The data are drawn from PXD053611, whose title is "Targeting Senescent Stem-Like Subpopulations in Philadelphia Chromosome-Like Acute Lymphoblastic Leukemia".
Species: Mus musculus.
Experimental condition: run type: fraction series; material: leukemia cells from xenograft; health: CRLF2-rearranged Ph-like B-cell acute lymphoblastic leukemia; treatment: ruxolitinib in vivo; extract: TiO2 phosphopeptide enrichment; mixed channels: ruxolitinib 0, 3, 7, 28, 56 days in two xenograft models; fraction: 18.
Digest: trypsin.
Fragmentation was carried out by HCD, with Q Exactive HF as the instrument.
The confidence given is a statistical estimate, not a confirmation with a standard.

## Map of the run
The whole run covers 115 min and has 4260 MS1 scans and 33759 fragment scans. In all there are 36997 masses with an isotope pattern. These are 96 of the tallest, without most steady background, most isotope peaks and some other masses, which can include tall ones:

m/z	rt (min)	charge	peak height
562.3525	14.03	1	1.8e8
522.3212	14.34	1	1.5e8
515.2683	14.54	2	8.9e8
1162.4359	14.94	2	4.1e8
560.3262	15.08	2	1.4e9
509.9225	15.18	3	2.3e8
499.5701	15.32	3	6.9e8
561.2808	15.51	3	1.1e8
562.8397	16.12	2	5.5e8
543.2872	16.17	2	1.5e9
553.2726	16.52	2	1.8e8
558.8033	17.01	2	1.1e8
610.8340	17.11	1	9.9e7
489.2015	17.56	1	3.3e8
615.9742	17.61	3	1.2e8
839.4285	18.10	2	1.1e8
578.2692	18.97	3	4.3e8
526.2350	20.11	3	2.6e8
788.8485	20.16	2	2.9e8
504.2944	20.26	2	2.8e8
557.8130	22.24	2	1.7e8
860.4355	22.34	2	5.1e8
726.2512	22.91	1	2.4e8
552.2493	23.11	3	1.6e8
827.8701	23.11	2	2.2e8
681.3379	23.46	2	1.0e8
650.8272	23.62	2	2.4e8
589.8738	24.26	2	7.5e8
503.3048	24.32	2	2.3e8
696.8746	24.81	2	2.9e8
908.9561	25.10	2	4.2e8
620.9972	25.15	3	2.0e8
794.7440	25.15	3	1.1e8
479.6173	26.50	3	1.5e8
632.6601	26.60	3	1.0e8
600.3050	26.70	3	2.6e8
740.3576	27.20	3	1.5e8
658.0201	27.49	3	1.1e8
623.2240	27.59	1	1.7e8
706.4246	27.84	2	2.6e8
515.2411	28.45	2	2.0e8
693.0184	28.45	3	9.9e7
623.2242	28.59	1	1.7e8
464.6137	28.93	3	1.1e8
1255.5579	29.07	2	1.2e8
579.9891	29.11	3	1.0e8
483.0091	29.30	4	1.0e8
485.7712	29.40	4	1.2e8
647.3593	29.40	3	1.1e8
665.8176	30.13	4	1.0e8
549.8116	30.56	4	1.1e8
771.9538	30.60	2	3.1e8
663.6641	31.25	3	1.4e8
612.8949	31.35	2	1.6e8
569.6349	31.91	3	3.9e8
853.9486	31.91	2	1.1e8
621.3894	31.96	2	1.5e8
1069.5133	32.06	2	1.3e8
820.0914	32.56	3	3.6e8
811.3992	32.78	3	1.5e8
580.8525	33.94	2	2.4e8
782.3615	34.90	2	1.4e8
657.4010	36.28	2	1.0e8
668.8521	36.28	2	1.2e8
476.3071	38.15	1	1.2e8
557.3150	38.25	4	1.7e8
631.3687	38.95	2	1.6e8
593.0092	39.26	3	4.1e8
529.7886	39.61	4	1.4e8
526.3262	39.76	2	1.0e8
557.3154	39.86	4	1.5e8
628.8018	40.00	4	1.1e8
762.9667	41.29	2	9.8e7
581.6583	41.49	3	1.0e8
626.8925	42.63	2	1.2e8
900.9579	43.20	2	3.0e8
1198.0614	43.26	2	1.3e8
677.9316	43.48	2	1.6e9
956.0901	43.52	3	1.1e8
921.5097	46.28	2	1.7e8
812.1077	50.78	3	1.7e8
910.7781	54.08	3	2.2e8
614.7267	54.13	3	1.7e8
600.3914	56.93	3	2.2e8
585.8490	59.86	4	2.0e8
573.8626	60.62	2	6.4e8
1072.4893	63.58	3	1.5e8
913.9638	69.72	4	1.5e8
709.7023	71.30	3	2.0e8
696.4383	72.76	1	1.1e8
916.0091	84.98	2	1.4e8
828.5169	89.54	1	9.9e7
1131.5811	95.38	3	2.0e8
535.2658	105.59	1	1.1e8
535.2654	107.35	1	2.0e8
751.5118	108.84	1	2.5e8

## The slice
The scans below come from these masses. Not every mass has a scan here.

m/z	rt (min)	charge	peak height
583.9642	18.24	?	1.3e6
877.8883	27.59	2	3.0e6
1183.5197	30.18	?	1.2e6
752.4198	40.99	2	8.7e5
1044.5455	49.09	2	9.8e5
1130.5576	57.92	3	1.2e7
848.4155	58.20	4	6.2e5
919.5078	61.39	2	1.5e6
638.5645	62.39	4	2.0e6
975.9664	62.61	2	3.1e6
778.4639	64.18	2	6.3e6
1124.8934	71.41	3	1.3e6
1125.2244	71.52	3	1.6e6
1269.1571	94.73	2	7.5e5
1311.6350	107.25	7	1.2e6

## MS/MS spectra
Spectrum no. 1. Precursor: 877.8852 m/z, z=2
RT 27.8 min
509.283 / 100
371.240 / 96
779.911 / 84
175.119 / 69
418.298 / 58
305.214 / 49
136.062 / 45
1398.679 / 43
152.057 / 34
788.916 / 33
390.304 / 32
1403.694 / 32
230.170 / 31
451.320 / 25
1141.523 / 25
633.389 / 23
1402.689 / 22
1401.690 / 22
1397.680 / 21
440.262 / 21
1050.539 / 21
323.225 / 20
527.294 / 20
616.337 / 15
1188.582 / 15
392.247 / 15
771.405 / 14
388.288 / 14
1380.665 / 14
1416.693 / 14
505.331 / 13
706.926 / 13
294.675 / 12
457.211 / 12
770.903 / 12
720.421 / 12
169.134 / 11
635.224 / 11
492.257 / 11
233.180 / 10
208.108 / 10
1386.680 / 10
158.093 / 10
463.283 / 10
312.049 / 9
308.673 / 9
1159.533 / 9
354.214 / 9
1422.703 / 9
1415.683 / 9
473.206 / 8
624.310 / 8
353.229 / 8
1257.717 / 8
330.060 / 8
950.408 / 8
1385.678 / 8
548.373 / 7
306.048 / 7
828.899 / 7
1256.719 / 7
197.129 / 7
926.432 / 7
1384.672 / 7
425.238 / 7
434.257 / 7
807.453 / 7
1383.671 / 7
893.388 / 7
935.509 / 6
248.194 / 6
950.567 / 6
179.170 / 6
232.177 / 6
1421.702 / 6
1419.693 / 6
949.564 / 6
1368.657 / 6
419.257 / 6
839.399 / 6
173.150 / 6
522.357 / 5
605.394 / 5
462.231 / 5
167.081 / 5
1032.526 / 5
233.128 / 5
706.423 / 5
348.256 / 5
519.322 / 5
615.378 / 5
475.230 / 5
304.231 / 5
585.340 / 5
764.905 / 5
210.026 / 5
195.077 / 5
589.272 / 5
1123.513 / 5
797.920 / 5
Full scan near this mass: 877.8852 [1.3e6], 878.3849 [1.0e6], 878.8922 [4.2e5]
Interpretation: (tmtpro)-LSQSSQDS(ph)S(ph)PVR
Probability correct: 0.90
Also possible: (tmtpro)-LSQSS(ph)QDSS(ph)PVR - 0.10
Positional isomers that this scan does not fully resolve.
Annotation, taking the likeliest candidate: 371.240 (y3) | 175.119 (y1) | 418.298 (b1) | 305.214 (whole tag) | 390.304 (a1) | 633.389 (b3) | 440.262 (y4-H3PO4) | 1050.539 (b7) | 505.331 (b2) | 720.421 (b4) | 158.093 (y1-NH3) | 354.214 (y3-NH3) | 353.229 (y3-H2O) | 828.899 (parent-H3PO4²⁺) | 807.453 (b5) | 935.509 (b6) | 605.394 (a3) | 1032.526 (b7-H2O) | 615.378 (b3-H2O)

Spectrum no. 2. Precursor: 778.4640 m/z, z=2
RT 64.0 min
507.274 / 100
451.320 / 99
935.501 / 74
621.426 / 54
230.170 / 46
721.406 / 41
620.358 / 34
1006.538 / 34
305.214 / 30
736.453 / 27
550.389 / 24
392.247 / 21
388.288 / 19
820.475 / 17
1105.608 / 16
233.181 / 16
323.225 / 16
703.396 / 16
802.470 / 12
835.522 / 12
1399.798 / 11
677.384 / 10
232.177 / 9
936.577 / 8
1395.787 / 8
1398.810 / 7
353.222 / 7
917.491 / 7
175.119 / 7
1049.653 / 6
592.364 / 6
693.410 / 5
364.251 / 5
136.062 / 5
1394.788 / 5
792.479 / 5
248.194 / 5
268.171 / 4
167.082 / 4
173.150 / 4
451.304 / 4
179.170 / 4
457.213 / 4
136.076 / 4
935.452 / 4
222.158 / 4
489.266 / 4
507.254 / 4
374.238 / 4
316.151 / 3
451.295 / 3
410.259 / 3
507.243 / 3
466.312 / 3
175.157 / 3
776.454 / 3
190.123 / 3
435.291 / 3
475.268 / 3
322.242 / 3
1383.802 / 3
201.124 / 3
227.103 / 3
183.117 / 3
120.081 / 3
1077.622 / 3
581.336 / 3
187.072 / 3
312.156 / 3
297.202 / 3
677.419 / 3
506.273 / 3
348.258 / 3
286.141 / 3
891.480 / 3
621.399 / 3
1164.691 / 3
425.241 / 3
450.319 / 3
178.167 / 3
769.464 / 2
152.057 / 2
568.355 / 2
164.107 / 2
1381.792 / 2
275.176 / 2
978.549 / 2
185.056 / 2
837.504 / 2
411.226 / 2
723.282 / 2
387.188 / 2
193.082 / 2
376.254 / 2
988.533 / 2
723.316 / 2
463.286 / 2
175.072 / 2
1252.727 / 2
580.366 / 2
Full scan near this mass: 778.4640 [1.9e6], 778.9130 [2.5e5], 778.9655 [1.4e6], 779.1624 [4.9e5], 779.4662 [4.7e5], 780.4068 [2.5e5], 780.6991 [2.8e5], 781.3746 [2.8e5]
Interpretation: (tmtpro)-SDLTVDAVK(tmtpro)
Probability correct: 0.99
Annotation: 507.274 (b2) | 451.320 (y1) | 935.501 (b6) | 621.426 (y3) | 721.406 (b4) | 620.358 (b3) | 1006.538 (b7) | 305.214 (whole tag) | 736.453 (y4) | 550.389 (y2) | 392.247 (b1) | 820.475 (b5) | 1105.608 (b8) | 703.396 (b4-H2O) | 802.470 (b5-H2O) | 835.522 (y5) | 936.577 (y6) | 917.491 (b6-H2O) | 1049.653 (y7) | 592.364 (a3) | 693.410 (a4) | 364.251 (a1) | 792.479 (a5) | 489.266 (b2-H2O) | 316.151 (internal TVD) | 201.124 (internal TV) | 187.072 (internal DA) | 286.141 (internal VDA) | 1164.691 (y8) | 769.464 (parent-H2O²⁺) | 978.549 (a7) | 387.188 (internal TVDA) | 988.533 (b7-H2O)

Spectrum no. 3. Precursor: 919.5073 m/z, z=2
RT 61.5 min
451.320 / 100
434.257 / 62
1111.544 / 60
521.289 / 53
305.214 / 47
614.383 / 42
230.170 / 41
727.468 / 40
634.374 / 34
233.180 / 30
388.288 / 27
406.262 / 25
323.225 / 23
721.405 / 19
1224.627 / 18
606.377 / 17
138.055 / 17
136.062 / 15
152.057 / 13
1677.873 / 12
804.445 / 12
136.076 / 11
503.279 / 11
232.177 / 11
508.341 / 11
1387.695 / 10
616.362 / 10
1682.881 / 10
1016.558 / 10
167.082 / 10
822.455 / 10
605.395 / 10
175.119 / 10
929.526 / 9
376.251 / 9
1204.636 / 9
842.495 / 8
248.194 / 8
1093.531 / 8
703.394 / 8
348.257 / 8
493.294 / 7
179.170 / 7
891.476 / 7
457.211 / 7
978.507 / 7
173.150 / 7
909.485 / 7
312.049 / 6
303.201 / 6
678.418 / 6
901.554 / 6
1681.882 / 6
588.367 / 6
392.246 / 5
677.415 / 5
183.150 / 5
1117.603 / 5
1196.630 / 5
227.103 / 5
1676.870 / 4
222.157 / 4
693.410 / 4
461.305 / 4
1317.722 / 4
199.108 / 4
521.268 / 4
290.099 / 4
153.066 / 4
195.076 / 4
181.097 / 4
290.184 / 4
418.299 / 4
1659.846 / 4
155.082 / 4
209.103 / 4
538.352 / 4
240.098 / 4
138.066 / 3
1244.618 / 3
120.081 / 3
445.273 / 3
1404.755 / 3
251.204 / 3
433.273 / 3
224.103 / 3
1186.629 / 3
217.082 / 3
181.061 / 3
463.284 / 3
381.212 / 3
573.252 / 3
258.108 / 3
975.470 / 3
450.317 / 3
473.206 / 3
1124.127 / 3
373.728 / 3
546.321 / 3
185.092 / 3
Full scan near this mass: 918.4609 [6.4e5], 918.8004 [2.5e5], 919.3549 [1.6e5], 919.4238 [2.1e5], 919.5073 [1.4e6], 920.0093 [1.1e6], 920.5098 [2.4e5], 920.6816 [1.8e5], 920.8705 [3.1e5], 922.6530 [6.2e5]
Interpretation: (tmtpro)-ESLSTSSDLYK(tmtpro)
Probability correct: 0.99
Annotation: 451.320 (y1) | 434.257 (b1) | 1111.544 (b8) | 521.289 (b2) | 305.214 (whole tag) | 614.383 (y2) | 727.468 (y3) | 634.374 (b3) | 406.262 (a1) | 721.405 (b4) | 1224.627 (b9) | 606.377 (a3) | 804.445 (b5-H2O) | 136.076 (imm(Y)) | 503.279 (b2-H2O) | 1387.695 (b10) | 616.362 (b3-H2O) | 1016.558 (y6) | 822.455 (b5) | 929.526 (y5) | 1204.636 (y8) | 842.495 (y4) | 1093.531 (b8-H2O) | 703.394 (b4-H2O) | 493.294 (a2) | 891.476 (b6-H2O) | 978.507 (b7-H2O) | 909.485 (b6) | 1117.603 (y7) | 1196.630 (a9) | 693.410 (a4) | 1317.722 (y9) | 290.099 (internal SSD) | 1404.755 (y10) | 1186.629 (y8-H2O)

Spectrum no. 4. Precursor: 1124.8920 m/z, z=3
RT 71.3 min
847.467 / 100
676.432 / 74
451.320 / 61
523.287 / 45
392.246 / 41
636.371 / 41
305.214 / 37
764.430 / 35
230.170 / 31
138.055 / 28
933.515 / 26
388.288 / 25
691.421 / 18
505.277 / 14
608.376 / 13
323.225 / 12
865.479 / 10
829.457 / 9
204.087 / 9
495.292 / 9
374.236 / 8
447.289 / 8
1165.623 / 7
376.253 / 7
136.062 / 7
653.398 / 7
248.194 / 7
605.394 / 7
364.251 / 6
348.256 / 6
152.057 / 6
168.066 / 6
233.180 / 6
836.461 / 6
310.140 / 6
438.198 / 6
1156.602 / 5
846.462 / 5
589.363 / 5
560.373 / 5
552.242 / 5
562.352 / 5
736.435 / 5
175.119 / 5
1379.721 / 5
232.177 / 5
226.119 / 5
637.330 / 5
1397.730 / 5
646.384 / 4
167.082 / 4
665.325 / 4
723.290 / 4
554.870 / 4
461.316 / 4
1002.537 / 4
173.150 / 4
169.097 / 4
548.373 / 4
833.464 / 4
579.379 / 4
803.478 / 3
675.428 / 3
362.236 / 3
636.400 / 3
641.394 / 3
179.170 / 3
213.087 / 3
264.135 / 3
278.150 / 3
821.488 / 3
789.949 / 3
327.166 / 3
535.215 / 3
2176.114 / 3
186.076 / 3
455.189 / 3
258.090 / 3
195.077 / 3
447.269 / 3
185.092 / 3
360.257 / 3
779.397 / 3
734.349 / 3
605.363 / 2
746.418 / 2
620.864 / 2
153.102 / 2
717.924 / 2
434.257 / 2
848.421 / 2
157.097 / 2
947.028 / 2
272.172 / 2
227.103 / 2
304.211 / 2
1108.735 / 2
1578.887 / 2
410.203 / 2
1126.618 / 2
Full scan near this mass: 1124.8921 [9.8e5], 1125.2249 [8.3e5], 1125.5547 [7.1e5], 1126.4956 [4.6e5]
Interpretation: (tmtpro)-SMLQT(ph)PPDQNLSGSK(tmtpro)S(ph)PC(cam)PQK(tmtpro)
Probability correct: 0.98
Annotation: 847.467 (b5-H3PO4) | 676.432 (y3) | 451.320 (y1) | 523.287 (b2) | 392.246 (b1) | 636.371 (b3) | 305.214 (whole tag) | 764.430 (b4) | 933.515 (y5) | 505.277 (b2-H2O) | 608.376 (a3) | 495.292 (a2) | 1165.623 (y16-H3PO4²⁺) | 364.251 (a1) | 836.461 (y4) | 310.140 (internal PPD) | 438.198 (internal PPDQ) | 1156.602 (b8-H3PO4) | 552.242 (internal PPDQN) | 562.352 (y2-NH3) | 736.435 (a4) | 226.119 (internal PQ) | 665.325 (internal PPDQNL) | 1002.537 (y6-H3PO4) | 833.464 (y10-H3PO4²⁺) | 579.379 (y2) | 213.087 (internal PD) | 789.949 (y9-H3PO4²⁺) | 455.189 (internal PDQN) | 258.090 (internal PC(cam)) | 185.092 (internal PD-CO) | 746.418 (b4-H2O) | 717.924 (y7-H3PO4²⁺) | 947.028 (y12-H3PO4²⁺) | 1578.887 (y9-H3PO4)

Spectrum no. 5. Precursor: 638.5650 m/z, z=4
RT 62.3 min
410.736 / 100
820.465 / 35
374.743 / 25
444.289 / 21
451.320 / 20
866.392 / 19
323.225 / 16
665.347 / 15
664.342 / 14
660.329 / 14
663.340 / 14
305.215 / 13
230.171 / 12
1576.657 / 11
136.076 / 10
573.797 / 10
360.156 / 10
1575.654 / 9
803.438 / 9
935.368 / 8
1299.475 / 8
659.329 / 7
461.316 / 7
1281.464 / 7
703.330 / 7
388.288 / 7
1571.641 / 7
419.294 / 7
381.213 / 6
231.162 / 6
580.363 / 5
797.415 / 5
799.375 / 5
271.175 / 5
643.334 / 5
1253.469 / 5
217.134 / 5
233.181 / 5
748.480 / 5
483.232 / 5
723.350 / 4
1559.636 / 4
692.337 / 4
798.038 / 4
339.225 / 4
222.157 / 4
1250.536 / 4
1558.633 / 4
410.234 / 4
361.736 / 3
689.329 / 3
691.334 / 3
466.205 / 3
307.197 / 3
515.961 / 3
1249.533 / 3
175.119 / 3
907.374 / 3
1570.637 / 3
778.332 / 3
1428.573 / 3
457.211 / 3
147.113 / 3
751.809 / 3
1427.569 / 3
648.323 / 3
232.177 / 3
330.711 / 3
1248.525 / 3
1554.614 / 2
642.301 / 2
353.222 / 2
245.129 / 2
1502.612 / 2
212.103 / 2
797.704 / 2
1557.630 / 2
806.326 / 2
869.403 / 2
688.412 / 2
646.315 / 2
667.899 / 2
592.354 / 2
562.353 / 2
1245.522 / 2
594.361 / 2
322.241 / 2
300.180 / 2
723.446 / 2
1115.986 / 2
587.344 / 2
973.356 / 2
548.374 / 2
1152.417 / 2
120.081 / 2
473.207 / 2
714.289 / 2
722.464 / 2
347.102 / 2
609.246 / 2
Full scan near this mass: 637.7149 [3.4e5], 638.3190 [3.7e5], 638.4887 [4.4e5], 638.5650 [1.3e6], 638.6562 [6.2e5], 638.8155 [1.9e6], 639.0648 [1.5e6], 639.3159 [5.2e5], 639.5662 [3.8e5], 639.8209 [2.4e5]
Interpretation: (tmtpro)-RPFDPNDRC(cam)YEC(cam)GEK(tmtpro)
Probability correct: 0.99
Annotation: 410.736 (b4²⁺) | 820.465 (b4) | 451.320 (y1) | 866.392 (y11²⁺) | 305.215 (whole tag) | 136.076 (imm(Y)) | 573.797 (b7²⁺) | 360.156 (internal PFD) | 803.438 (b4-NH3) | 461.316 (b1) | 703.330 (y8²⁺) | 231.162 (b1²⁺) | 580.363 (y2) | 797.415 (y4) | 271.175 (b2-NH3²⁺) | 643.334 (b8-NH3²⁺) | 483.232 (internal PNDR) | 723.350 (b9-NH3²⁺) | 457.211 (internal PFDP) | 353.222 (b3²⁺) | 806.326 (internal PNDRC(cam)Y) | 869.403 (b11-NH3²⁺) | 688.412 (b3-NH3) | 562.353 (y2-H2O) | 120.081 (imm(F)) | 347.102 (internal EC(cam)G) | 609.246 (internal RC(cam)YE)

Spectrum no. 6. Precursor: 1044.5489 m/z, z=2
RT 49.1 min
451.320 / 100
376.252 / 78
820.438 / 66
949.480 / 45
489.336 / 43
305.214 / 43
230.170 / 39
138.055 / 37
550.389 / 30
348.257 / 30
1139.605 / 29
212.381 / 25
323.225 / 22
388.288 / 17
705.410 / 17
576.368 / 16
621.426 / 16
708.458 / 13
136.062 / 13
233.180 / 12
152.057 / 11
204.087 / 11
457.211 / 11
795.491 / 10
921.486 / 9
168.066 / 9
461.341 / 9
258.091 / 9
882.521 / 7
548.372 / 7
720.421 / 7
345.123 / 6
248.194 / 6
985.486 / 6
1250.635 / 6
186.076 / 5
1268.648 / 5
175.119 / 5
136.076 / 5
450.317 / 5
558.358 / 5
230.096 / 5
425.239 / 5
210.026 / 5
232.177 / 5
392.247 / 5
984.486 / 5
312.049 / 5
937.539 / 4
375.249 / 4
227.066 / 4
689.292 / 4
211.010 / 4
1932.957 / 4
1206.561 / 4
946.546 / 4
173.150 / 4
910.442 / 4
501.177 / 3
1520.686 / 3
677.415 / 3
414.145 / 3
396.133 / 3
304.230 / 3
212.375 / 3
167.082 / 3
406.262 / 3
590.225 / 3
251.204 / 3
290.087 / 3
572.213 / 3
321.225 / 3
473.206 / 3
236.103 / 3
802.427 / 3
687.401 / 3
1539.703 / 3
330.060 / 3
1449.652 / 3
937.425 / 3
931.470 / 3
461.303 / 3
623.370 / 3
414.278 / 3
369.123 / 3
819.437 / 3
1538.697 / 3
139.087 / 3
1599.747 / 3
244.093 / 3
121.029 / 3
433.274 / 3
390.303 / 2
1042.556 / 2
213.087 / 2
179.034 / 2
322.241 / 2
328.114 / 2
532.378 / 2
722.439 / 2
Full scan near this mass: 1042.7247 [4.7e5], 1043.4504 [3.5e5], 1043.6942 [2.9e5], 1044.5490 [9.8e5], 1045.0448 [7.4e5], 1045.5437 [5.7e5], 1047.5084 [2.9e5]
Interpretation: (tmtpro)-ALSEDEPC(cam)SSSAVK(tmtpro)
Probability correct: 0.99
Annotation: 451.320 (y1) | 376.252 (b1) | 820.438 (b5) | 949.480 (b6) | 489.336 (b2) | 305.214 (whole tag) | 550.389 (y2) | 348.257 (a1) | 1139.605 (y8) | 705.410 (b4) | 576.368 (b3) | 621.426 (y3) | 708.458 (y4) | 795.491 (y5) | 921.486 (a6) | 461.341 (a2) | 258.091 (internal PC(cam)) | 882.521 (y6) | 548.372 (a3) | 345.123 (internal PC(cam)S) | 1250.635 (y9-H2O) | 1268.648 (y9) | 558.358 (b3-H2O) | 230.096 (internal PC(cam)-CO) | 1206.561 (b8) | 1520.686 (b12-H2O) | 677.415 (a4) | 590.225 (internal PC(cam)SSSA) | 802.427 (b5-H2O) | 687.401 (b4-H2O) | 1539.703 (b12 13C) | 1449.652 (b11-H2O) | 931.470 (b6-H2O) | 1538.697 (b12) | 1599.747 (y12) | 1042.556 (y7) | 532.378 (y2-H2O)

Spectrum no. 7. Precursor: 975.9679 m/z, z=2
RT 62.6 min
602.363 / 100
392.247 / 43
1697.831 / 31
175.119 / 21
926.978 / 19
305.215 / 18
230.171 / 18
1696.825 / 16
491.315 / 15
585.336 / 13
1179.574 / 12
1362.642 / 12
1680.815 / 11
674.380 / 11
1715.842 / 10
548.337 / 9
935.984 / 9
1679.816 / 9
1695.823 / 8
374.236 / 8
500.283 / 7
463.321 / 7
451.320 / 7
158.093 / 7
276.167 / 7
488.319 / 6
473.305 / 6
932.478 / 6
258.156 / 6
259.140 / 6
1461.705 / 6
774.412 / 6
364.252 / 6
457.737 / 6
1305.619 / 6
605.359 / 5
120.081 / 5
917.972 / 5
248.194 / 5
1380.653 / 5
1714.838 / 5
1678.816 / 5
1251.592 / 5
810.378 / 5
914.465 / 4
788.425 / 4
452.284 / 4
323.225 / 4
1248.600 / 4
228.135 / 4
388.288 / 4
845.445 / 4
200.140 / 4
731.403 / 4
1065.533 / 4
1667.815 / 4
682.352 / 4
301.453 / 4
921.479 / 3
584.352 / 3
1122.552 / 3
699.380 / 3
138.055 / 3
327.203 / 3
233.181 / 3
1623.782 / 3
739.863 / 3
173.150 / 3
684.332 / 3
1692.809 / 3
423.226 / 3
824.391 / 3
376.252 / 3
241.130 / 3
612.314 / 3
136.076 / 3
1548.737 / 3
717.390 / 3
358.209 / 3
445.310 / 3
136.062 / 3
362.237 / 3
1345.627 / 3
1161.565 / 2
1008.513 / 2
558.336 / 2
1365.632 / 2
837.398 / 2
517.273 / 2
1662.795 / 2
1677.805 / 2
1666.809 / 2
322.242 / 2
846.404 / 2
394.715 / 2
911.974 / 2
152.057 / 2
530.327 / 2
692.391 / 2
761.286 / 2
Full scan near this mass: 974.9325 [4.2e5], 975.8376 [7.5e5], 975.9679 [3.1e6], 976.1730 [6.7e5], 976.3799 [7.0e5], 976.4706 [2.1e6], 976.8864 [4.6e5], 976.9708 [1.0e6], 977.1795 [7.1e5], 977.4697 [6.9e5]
Interpretation: (tmtpro)-SVGGS(ph)GGGSFGDNLVTR
Probability correct: 0.99
Annotation: 602.363 (y5) | 392.247 (b1) | 175.119 (y1) | 926.978 (parent-H3PO4²⁺) | 305.215 (whole tag) | 491.315 (b2) | 585.336 (y5-NH3) | 1179.574 (y12) | 1362.642 (y15-H3PO4) | 674.380 (b5-H3PO4) | 548.337 (b3) | 463.321 (a2) | 158.093 (y1-NH3) | 276.167 (y2) | 488.319 (y4) | 473.305 (b2-H2O) | 932.478 (b9-H3PO4) | 258.156 (y2-H2O) | 259.140 (y2-NH3) | 1461.705 (y16-H3PO4) | 774.412 (y7) | 364.252 (a1) | 1305.619 (y14-H3PO4) | 605.359 (b4) | 120.081 (imm(F)) | 1251.592 (b12-H3PO4) | 788.425 (b7-H3PO4) | 1248.600 (y13-H3PO4) | 228.135 (internal NL) | 845.445 (b8-H3PO4) | 200.140 (internal NL-CO) | 731.403 (b6-H3PO4) | 1065.533 (y10) | 921.479 (y8) | 584.352 (y5-H2O) | 1122.552 (y11) | 699.380 (y6-H2O) | 327.203 (internal NLV) | 717.390 (y6) | 358.209 (y3-NH3) | 1161.565 (y12-H2O) | 1008.513 (y9) | 1365.632 (b13-H3PO4) | 530.327 (b3-H2O)

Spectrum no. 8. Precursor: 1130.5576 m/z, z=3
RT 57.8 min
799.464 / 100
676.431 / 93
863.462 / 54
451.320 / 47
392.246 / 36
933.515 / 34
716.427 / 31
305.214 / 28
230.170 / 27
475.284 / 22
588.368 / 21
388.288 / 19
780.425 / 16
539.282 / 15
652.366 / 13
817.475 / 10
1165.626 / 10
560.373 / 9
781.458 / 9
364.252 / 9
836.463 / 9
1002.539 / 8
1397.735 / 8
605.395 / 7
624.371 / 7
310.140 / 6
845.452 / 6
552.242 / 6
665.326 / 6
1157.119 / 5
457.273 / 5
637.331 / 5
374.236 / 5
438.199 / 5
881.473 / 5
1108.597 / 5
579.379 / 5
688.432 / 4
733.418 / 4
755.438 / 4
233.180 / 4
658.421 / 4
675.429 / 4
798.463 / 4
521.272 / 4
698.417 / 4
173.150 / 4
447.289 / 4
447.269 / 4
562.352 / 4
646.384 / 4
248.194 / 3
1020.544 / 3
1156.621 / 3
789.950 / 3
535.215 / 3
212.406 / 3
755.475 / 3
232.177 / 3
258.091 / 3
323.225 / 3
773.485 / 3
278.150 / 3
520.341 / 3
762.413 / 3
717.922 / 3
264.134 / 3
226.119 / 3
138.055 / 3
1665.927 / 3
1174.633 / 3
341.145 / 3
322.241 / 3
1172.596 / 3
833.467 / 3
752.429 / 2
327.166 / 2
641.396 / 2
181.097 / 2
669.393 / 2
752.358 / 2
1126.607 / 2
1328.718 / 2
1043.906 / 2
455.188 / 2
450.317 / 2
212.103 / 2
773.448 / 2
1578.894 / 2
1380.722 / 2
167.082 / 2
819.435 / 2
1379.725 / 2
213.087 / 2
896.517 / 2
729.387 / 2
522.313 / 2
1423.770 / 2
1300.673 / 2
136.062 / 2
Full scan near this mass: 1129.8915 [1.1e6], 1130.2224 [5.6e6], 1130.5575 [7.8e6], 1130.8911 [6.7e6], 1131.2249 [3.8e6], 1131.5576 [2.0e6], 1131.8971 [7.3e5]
Interpretation: (tmtpro)-SM(ox)LQT(ph)PPDQNLSGSK(tmtpro)S(ph)PC(cam)PQK(tmtpro) picked at isotope +1
Probability correct: 0.85
Also possible: (tmtpro)-SM(ox)LQT(ph)PPDQNLSGS(ph)K(tmtpro)SPC(cam)PQK(tmtpro) picked at isotope +1 - 0.10
Positional isomers that this scan does not fully resolve.
Annotation, taking the likeliest candidate: 676.431 (y3) | 863.462 (b5-H3PO4) | 451.320 (y1) | 392.246 (b1) | 933.515 (y5) | 716.427 (b4-CH4SO) | 305.214 (whole tag) | 475.284 (b2-CH4SO) | 588.368 (b3-CH4SO) | 780.425 (b4) | 539.282 (b2) | 652.366 (b3) | 1165.626 (y16-H3PO4²⁺) | 364.252 (a1) | 836.463 (y4) | 1002.539 (y6-H3PO4) | 624.371 (a3) | 310.140 (internal PPD) | 552.242 (internal PPDQN) | 665.326 (internal PPDQNL) | 438.199 (internal PPDQ) | 579.379 (y2) | 658.421 (y3-H2O) | 521.272 (b2-H2O) | 562.352 (y2-NH3) | 789.950 (y9-H3PO4²⁺) | 258.091 (internal PC(cam)) | 520.341 (internal SK(tmtpro)) | 762.413 (b4-H2O) | 717.922 (y7-H3PO4²⁺) | 226.119 (internal PQ) | 1665.927 (y10-H3PO4) | 341.145 (internal PDQ) | 1172.596 (b8-H3PO4) | 833.467 (y10-H3PO4²⁺) | 752.429 (a4) | 455.188 (internal PDQN) | 1578.894 (y9-H3PO4) | 819.435 (y4-NH3) | 213.087 (internal PD)

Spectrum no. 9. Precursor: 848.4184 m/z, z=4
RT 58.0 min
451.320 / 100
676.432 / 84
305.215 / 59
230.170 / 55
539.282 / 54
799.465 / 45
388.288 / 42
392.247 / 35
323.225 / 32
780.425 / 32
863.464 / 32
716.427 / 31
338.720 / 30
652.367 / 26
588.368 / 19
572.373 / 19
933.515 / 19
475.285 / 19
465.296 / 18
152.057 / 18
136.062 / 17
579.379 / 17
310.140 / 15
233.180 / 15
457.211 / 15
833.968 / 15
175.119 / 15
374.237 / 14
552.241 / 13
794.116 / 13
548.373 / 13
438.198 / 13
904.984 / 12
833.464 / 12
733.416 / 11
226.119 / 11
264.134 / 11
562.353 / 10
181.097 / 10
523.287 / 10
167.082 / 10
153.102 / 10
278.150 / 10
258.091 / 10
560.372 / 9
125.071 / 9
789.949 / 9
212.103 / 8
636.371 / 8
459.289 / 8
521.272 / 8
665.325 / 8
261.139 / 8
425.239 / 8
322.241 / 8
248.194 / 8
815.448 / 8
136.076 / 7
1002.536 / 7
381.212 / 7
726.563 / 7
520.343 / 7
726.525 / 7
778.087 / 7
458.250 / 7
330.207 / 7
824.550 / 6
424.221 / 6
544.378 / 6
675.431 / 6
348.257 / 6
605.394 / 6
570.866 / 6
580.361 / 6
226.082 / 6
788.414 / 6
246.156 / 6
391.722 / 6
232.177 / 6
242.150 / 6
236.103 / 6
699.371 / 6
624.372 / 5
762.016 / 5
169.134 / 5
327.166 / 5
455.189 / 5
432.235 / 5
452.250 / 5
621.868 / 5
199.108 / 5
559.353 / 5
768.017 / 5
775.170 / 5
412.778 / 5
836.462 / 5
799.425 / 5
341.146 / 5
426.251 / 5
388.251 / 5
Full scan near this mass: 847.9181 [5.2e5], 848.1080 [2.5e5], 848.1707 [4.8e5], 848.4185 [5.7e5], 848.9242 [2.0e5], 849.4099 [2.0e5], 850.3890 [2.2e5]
Interpretation: (tmtpro)-SM(ox)LQT(ph)PPDQNLSGSK(tmtpro)S(ph)PC(cam)PQK(tmtpro) picked at isotope +2
Probability correct: 0.85
Also possible: (tmtpro)-SM(ox)LQT(ph)PPDQNLSGS(ph)K(tmtpro)SPC(cam)PQK(tmtpro) picked at isotope +2 - 0.05
Positional isomers that this scan does not fully resolve.
Annotation, taking the likeliest candidate: 451.320 (y1) | 676.432 (y3) | 305.215 (whole tag) | 539.282 (b2) | 392.247 (b1) | 780.425 (b4) | 863.464 (b5-H3PO4) | 716.427 (b4-CH4SO) | 338.720 (y3²⁺) | 652.367 (b3) | 588.368 (b3-CH4SO) | 933.515 (y5) | 475.285 (b2-CH4SO) | 579.379 (y2) | 310.140 (internal PPD) | 833.968 (y10-H3PO4²⁺ 13C) | 552.241 (internal PPDQN) | 438.198 (internal PPDQ) | 833.464 (y10-H3PO4²⁺) | 562.353 (y2-NH3) | 789.949 (y9-H3PO4²⁺) | 521.272 (b2-H2O) | 665.325 (internal PPDQNL) | 1002.536 (y6-H3PO4) | 330.207 (y3-NH3²⁺) | 624.372 (a3) | 455.189 (internal PDQN) | 836.462 (y4) | 341.146 (internal PDQ)

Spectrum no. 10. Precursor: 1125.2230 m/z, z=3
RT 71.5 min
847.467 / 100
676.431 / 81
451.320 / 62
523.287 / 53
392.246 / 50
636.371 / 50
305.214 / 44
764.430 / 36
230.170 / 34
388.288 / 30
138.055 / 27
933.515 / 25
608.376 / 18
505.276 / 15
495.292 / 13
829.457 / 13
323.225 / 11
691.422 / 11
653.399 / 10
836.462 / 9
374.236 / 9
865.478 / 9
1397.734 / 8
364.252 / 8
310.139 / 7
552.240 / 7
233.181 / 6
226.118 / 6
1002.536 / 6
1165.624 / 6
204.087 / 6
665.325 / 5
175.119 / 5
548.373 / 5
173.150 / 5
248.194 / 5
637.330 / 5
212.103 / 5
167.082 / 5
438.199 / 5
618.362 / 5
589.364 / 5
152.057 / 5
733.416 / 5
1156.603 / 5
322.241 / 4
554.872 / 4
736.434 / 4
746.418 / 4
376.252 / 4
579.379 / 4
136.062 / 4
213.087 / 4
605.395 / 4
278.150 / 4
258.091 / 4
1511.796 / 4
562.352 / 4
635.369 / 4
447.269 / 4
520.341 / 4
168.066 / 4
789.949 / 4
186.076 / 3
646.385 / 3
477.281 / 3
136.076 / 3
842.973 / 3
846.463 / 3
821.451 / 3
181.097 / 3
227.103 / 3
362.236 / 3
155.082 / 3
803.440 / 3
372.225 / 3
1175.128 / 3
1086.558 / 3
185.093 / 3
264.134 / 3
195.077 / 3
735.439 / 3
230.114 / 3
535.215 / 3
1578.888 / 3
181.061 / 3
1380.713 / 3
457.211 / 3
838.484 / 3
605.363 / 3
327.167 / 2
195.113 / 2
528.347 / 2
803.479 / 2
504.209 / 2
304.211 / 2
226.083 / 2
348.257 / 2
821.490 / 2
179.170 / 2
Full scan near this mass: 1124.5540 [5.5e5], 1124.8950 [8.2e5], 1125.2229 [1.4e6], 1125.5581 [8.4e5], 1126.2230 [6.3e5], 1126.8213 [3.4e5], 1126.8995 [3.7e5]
Interpretation: (tmtpro)-SMLQT(ph)PPDQNLSGSK(tmtpro)S(ph)PC(cam)PQK(tmtpro) picked at isotope +1
Probability correct: 0.80
Also possible: (tmtpro)-SMLQTPPDQNLS(ph)GSK(tmtpro)S(ph)PC(cam)PQK(tmtpro) picked at isotope +1 - 0.10; (tmtpro)-SMLQT(ph)PPDQNLSGS(ph)K(tmtpro)SPC(cam)PQK(tmtpro) picked at isotope +1 - 0.05
Positional isomers that this scan does not fully resolve.
Annotation, taking the likeliest candidate: 847.467 (b5-H3PO4) | 676.431 (y3) | 451.320 (y1) | 523.287 (b2) | 392.246 (b1) | 636.371 (b3) | 305.214 (whole tag) | 764.430 (b4) | 933.515 (y5) | 608.376 (a3) | 505.276 (b2-H2O) | 495.292 (a2) | 836.462 (y4) | 364.252 (a1) | 310.139 (internal PPD) | 552.240 (internal PPDQN) | 226.118 (internal PQ) | 1002.536 (y6-H3PO4) | 1165.624 (y16-H3PO4²⁺) | 665.325 (internal PPDQNL) | 438.199 (internal PPDQ) | 618.362 (b3-H2O) | 1156.603 (b8-H3PO4) | 736.434 (a4) | 746.418 (b4-H2O) | 579.379 (y2) | 213.087 (internal PD) | 258.091 (internal PC(cam)) | 1511.796 (b11-H3PO4) | 562.352 (y2-NH3) | 520.341 (internal SK(tmtpro)) | 789.949 (y9-H3PO4²⁺) | 185.093 (internal PD-CO) | 1578.888 (y9-H3PO4) | 195.113 (internal PP)

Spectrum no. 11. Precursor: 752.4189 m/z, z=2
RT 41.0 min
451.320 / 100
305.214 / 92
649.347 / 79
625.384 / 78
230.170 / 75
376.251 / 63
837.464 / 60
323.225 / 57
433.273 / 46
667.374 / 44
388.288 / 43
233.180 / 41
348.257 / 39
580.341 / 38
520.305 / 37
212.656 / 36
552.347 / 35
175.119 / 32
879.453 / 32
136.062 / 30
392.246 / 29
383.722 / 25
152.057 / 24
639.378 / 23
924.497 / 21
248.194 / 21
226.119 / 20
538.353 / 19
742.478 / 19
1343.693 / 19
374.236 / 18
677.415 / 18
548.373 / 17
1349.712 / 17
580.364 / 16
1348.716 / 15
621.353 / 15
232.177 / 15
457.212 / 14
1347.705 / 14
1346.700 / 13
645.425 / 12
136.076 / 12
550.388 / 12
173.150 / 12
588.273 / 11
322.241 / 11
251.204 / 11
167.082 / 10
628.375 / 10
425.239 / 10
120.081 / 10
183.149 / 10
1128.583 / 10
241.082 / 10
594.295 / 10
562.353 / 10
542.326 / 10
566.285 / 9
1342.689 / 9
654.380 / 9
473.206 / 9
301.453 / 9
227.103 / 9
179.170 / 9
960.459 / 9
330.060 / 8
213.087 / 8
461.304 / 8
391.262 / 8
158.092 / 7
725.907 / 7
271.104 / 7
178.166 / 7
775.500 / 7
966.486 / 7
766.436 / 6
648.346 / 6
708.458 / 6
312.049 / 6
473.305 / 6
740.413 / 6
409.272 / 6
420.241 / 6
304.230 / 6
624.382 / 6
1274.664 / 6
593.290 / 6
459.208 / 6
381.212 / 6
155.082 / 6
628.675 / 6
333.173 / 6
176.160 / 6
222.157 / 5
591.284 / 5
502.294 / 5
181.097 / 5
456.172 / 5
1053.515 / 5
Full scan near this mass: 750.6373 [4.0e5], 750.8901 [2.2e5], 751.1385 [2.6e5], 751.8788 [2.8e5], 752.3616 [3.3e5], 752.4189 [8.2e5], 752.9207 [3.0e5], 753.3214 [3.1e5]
Interpretation: (tmtpro)-AGFSPDSSK(tmtpro)
Probability correct: 0.99
Annotation: 451.320 (y1) | 305.214 (whole tag) | 625.384 (y3) | 376.251 (b1) | 837.464 (y5) | 433.273 (b2) | 667.374 (b4) | 348.257 (a1) | 580.341 (b3) | 552.347 (a3) | 879.453 (b6) | 639.378 (a4) | 924.497 (y6) | 538.353 (y2) | 120.081 (imm(F)) | 1128.583 (y8) | 966.486 (b7) | 740.413 (y4) | 1053.515 (b8)

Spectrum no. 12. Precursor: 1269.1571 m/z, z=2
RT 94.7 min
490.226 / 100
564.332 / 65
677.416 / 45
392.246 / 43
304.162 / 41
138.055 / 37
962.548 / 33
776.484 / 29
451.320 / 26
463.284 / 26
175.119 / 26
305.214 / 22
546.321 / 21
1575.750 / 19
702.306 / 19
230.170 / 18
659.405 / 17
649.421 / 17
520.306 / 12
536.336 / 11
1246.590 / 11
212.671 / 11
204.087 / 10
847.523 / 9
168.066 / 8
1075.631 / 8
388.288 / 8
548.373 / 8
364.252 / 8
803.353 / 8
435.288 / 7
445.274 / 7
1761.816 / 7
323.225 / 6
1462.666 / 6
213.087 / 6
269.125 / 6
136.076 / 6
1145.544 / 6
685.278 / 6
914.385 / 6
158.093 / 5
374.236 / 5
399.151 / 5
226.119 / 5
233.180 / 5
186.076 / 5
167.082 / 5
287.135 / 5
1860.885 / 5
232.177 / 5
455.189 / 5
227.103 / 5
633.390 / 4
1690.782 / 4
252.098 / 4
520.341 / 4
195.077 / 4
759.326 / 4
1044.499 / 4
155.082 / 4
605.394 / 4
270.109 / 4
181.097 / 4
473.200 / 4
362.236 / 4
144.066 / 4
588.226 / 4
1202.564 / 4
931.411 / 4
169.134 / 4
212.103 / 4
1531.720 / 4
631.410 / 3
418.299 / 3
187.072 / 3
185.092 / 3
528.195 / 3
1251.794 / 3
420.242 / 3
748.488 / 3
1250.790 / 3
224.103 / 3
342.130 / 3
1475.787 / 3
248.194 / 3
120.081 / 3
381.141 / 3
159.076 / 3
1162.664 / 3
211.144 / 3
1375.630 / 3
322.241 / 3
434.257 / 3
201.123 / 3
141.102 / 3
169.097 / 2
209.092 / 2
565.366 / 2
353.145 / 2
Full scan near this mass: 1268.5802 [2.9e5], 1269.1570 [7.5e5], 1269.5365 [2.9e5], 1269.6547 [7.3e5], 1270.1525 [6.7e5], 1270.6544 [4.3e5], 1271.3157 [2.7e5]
Interpretation: (tmtpro)-SATIVADLSETTIQTPDGEER
Probability correct: 0.99
Annotation: 490.226 (y4) | 564.332 (b3) | 677.416 (b4) | 392.246 (b1) | 304.162 (y2) | 962.548 (b7) | 776.484 (b5) | 463.284 (b2) | 175.119 (y1) | 305.214 (whole tag) | 546.321 (b3-H2O) | 1575.750 (y14) | 702.306 (y6) | 659.405 (b4-H2O) | 649.421 (a4) | 536.336 (a3) | 1246.590 (y11) | 847.523 (b6) | 1075.631 (b8) | 364.252 (a1) | 803.353 (y7) | 435.288 (a2) | 445.274 (b2-H2O) | 1761.816 (y16) | 1462.666 (y13) | 213.087 (internal PD) | 1145.544 (y10) | 685.278 (y6-NH3) | 914.385 (y8-NH3) | 158.093 (y1-NH3) | 399.151 (internal PDGE) | 287.135 (y2-NH3) | 1860.885 (y17) | 1690.782 (y15) | 1044.499 (y9) | 270.109 (internal PDG) | 473.200 (y4-NH3) | 588.226 (y5-NH3) | 931.411 (y8) | 187.072 (internal AD) | 185.092 (internal PD-CO) | 528.195 (internal PDGEE) | 748.488 (a5) | 1475.787 (b12-H2O) | 159.076 (internal AD-CO) | 1162.664 (b9) | 1375.630 (y12) | 201.123 (internal LS)

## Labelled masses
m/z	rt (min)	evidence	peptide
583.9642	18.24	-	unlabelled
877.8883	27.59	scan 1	(tmtpro)-LSQSSQDS(ph)S(ph)PVR (site uncertain)
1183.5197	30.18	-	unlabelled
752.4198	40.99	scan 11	(tmtpro)-AGFSPDSSK(tmtpro)
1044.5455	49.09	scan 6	(tmtpro)-ALSEDEPC(cam)SSSAVK(tmtpro)
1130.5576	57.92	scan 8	(tmtpro)-SM(ox)LQT(ph)PPDQNLSGSK(tmtpro)S(ph)PC(cam)PQK(tmtpro) picked at isotope +1 (site uncertain)
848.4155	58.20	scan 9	(tmtpro)-SM(ox)LQT(ph)PPDQNLSGSK(tmtpro)S(ph)PC(cam)PQK(tmtpro) picked at isotope +2 (site uncertain)
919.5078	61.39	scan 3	(tmtpro)-ESLSTSSDLYK(tmtpro)
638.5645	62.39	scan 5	(tmtpro)-RPFDPNDRC(cam)YEC(cam)GEK(tmtpro)
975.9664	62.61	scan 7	(tmtpro)-SVGGS(ph)GGGSFGDNLVTR
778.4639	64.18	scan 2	(tmtpro)-SDLTVDAVK(tmtpro)
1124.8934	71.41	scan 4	(tmtpro)-SMLQT(ph)PPDQNLSGSK(tmtpro)S(ph)PC(cam)PQK(tmtpro)
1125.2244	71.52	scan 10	(tmtpro)-SMLQT(ph)PPDQNLSGSK(tmtpro)S(ph)PC(cam)PQK(tmtpro) picked at isotope +1 (site uncertain)
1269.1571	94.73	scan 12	(tmtpro)-SATIVADLSETTIQTPDGEER
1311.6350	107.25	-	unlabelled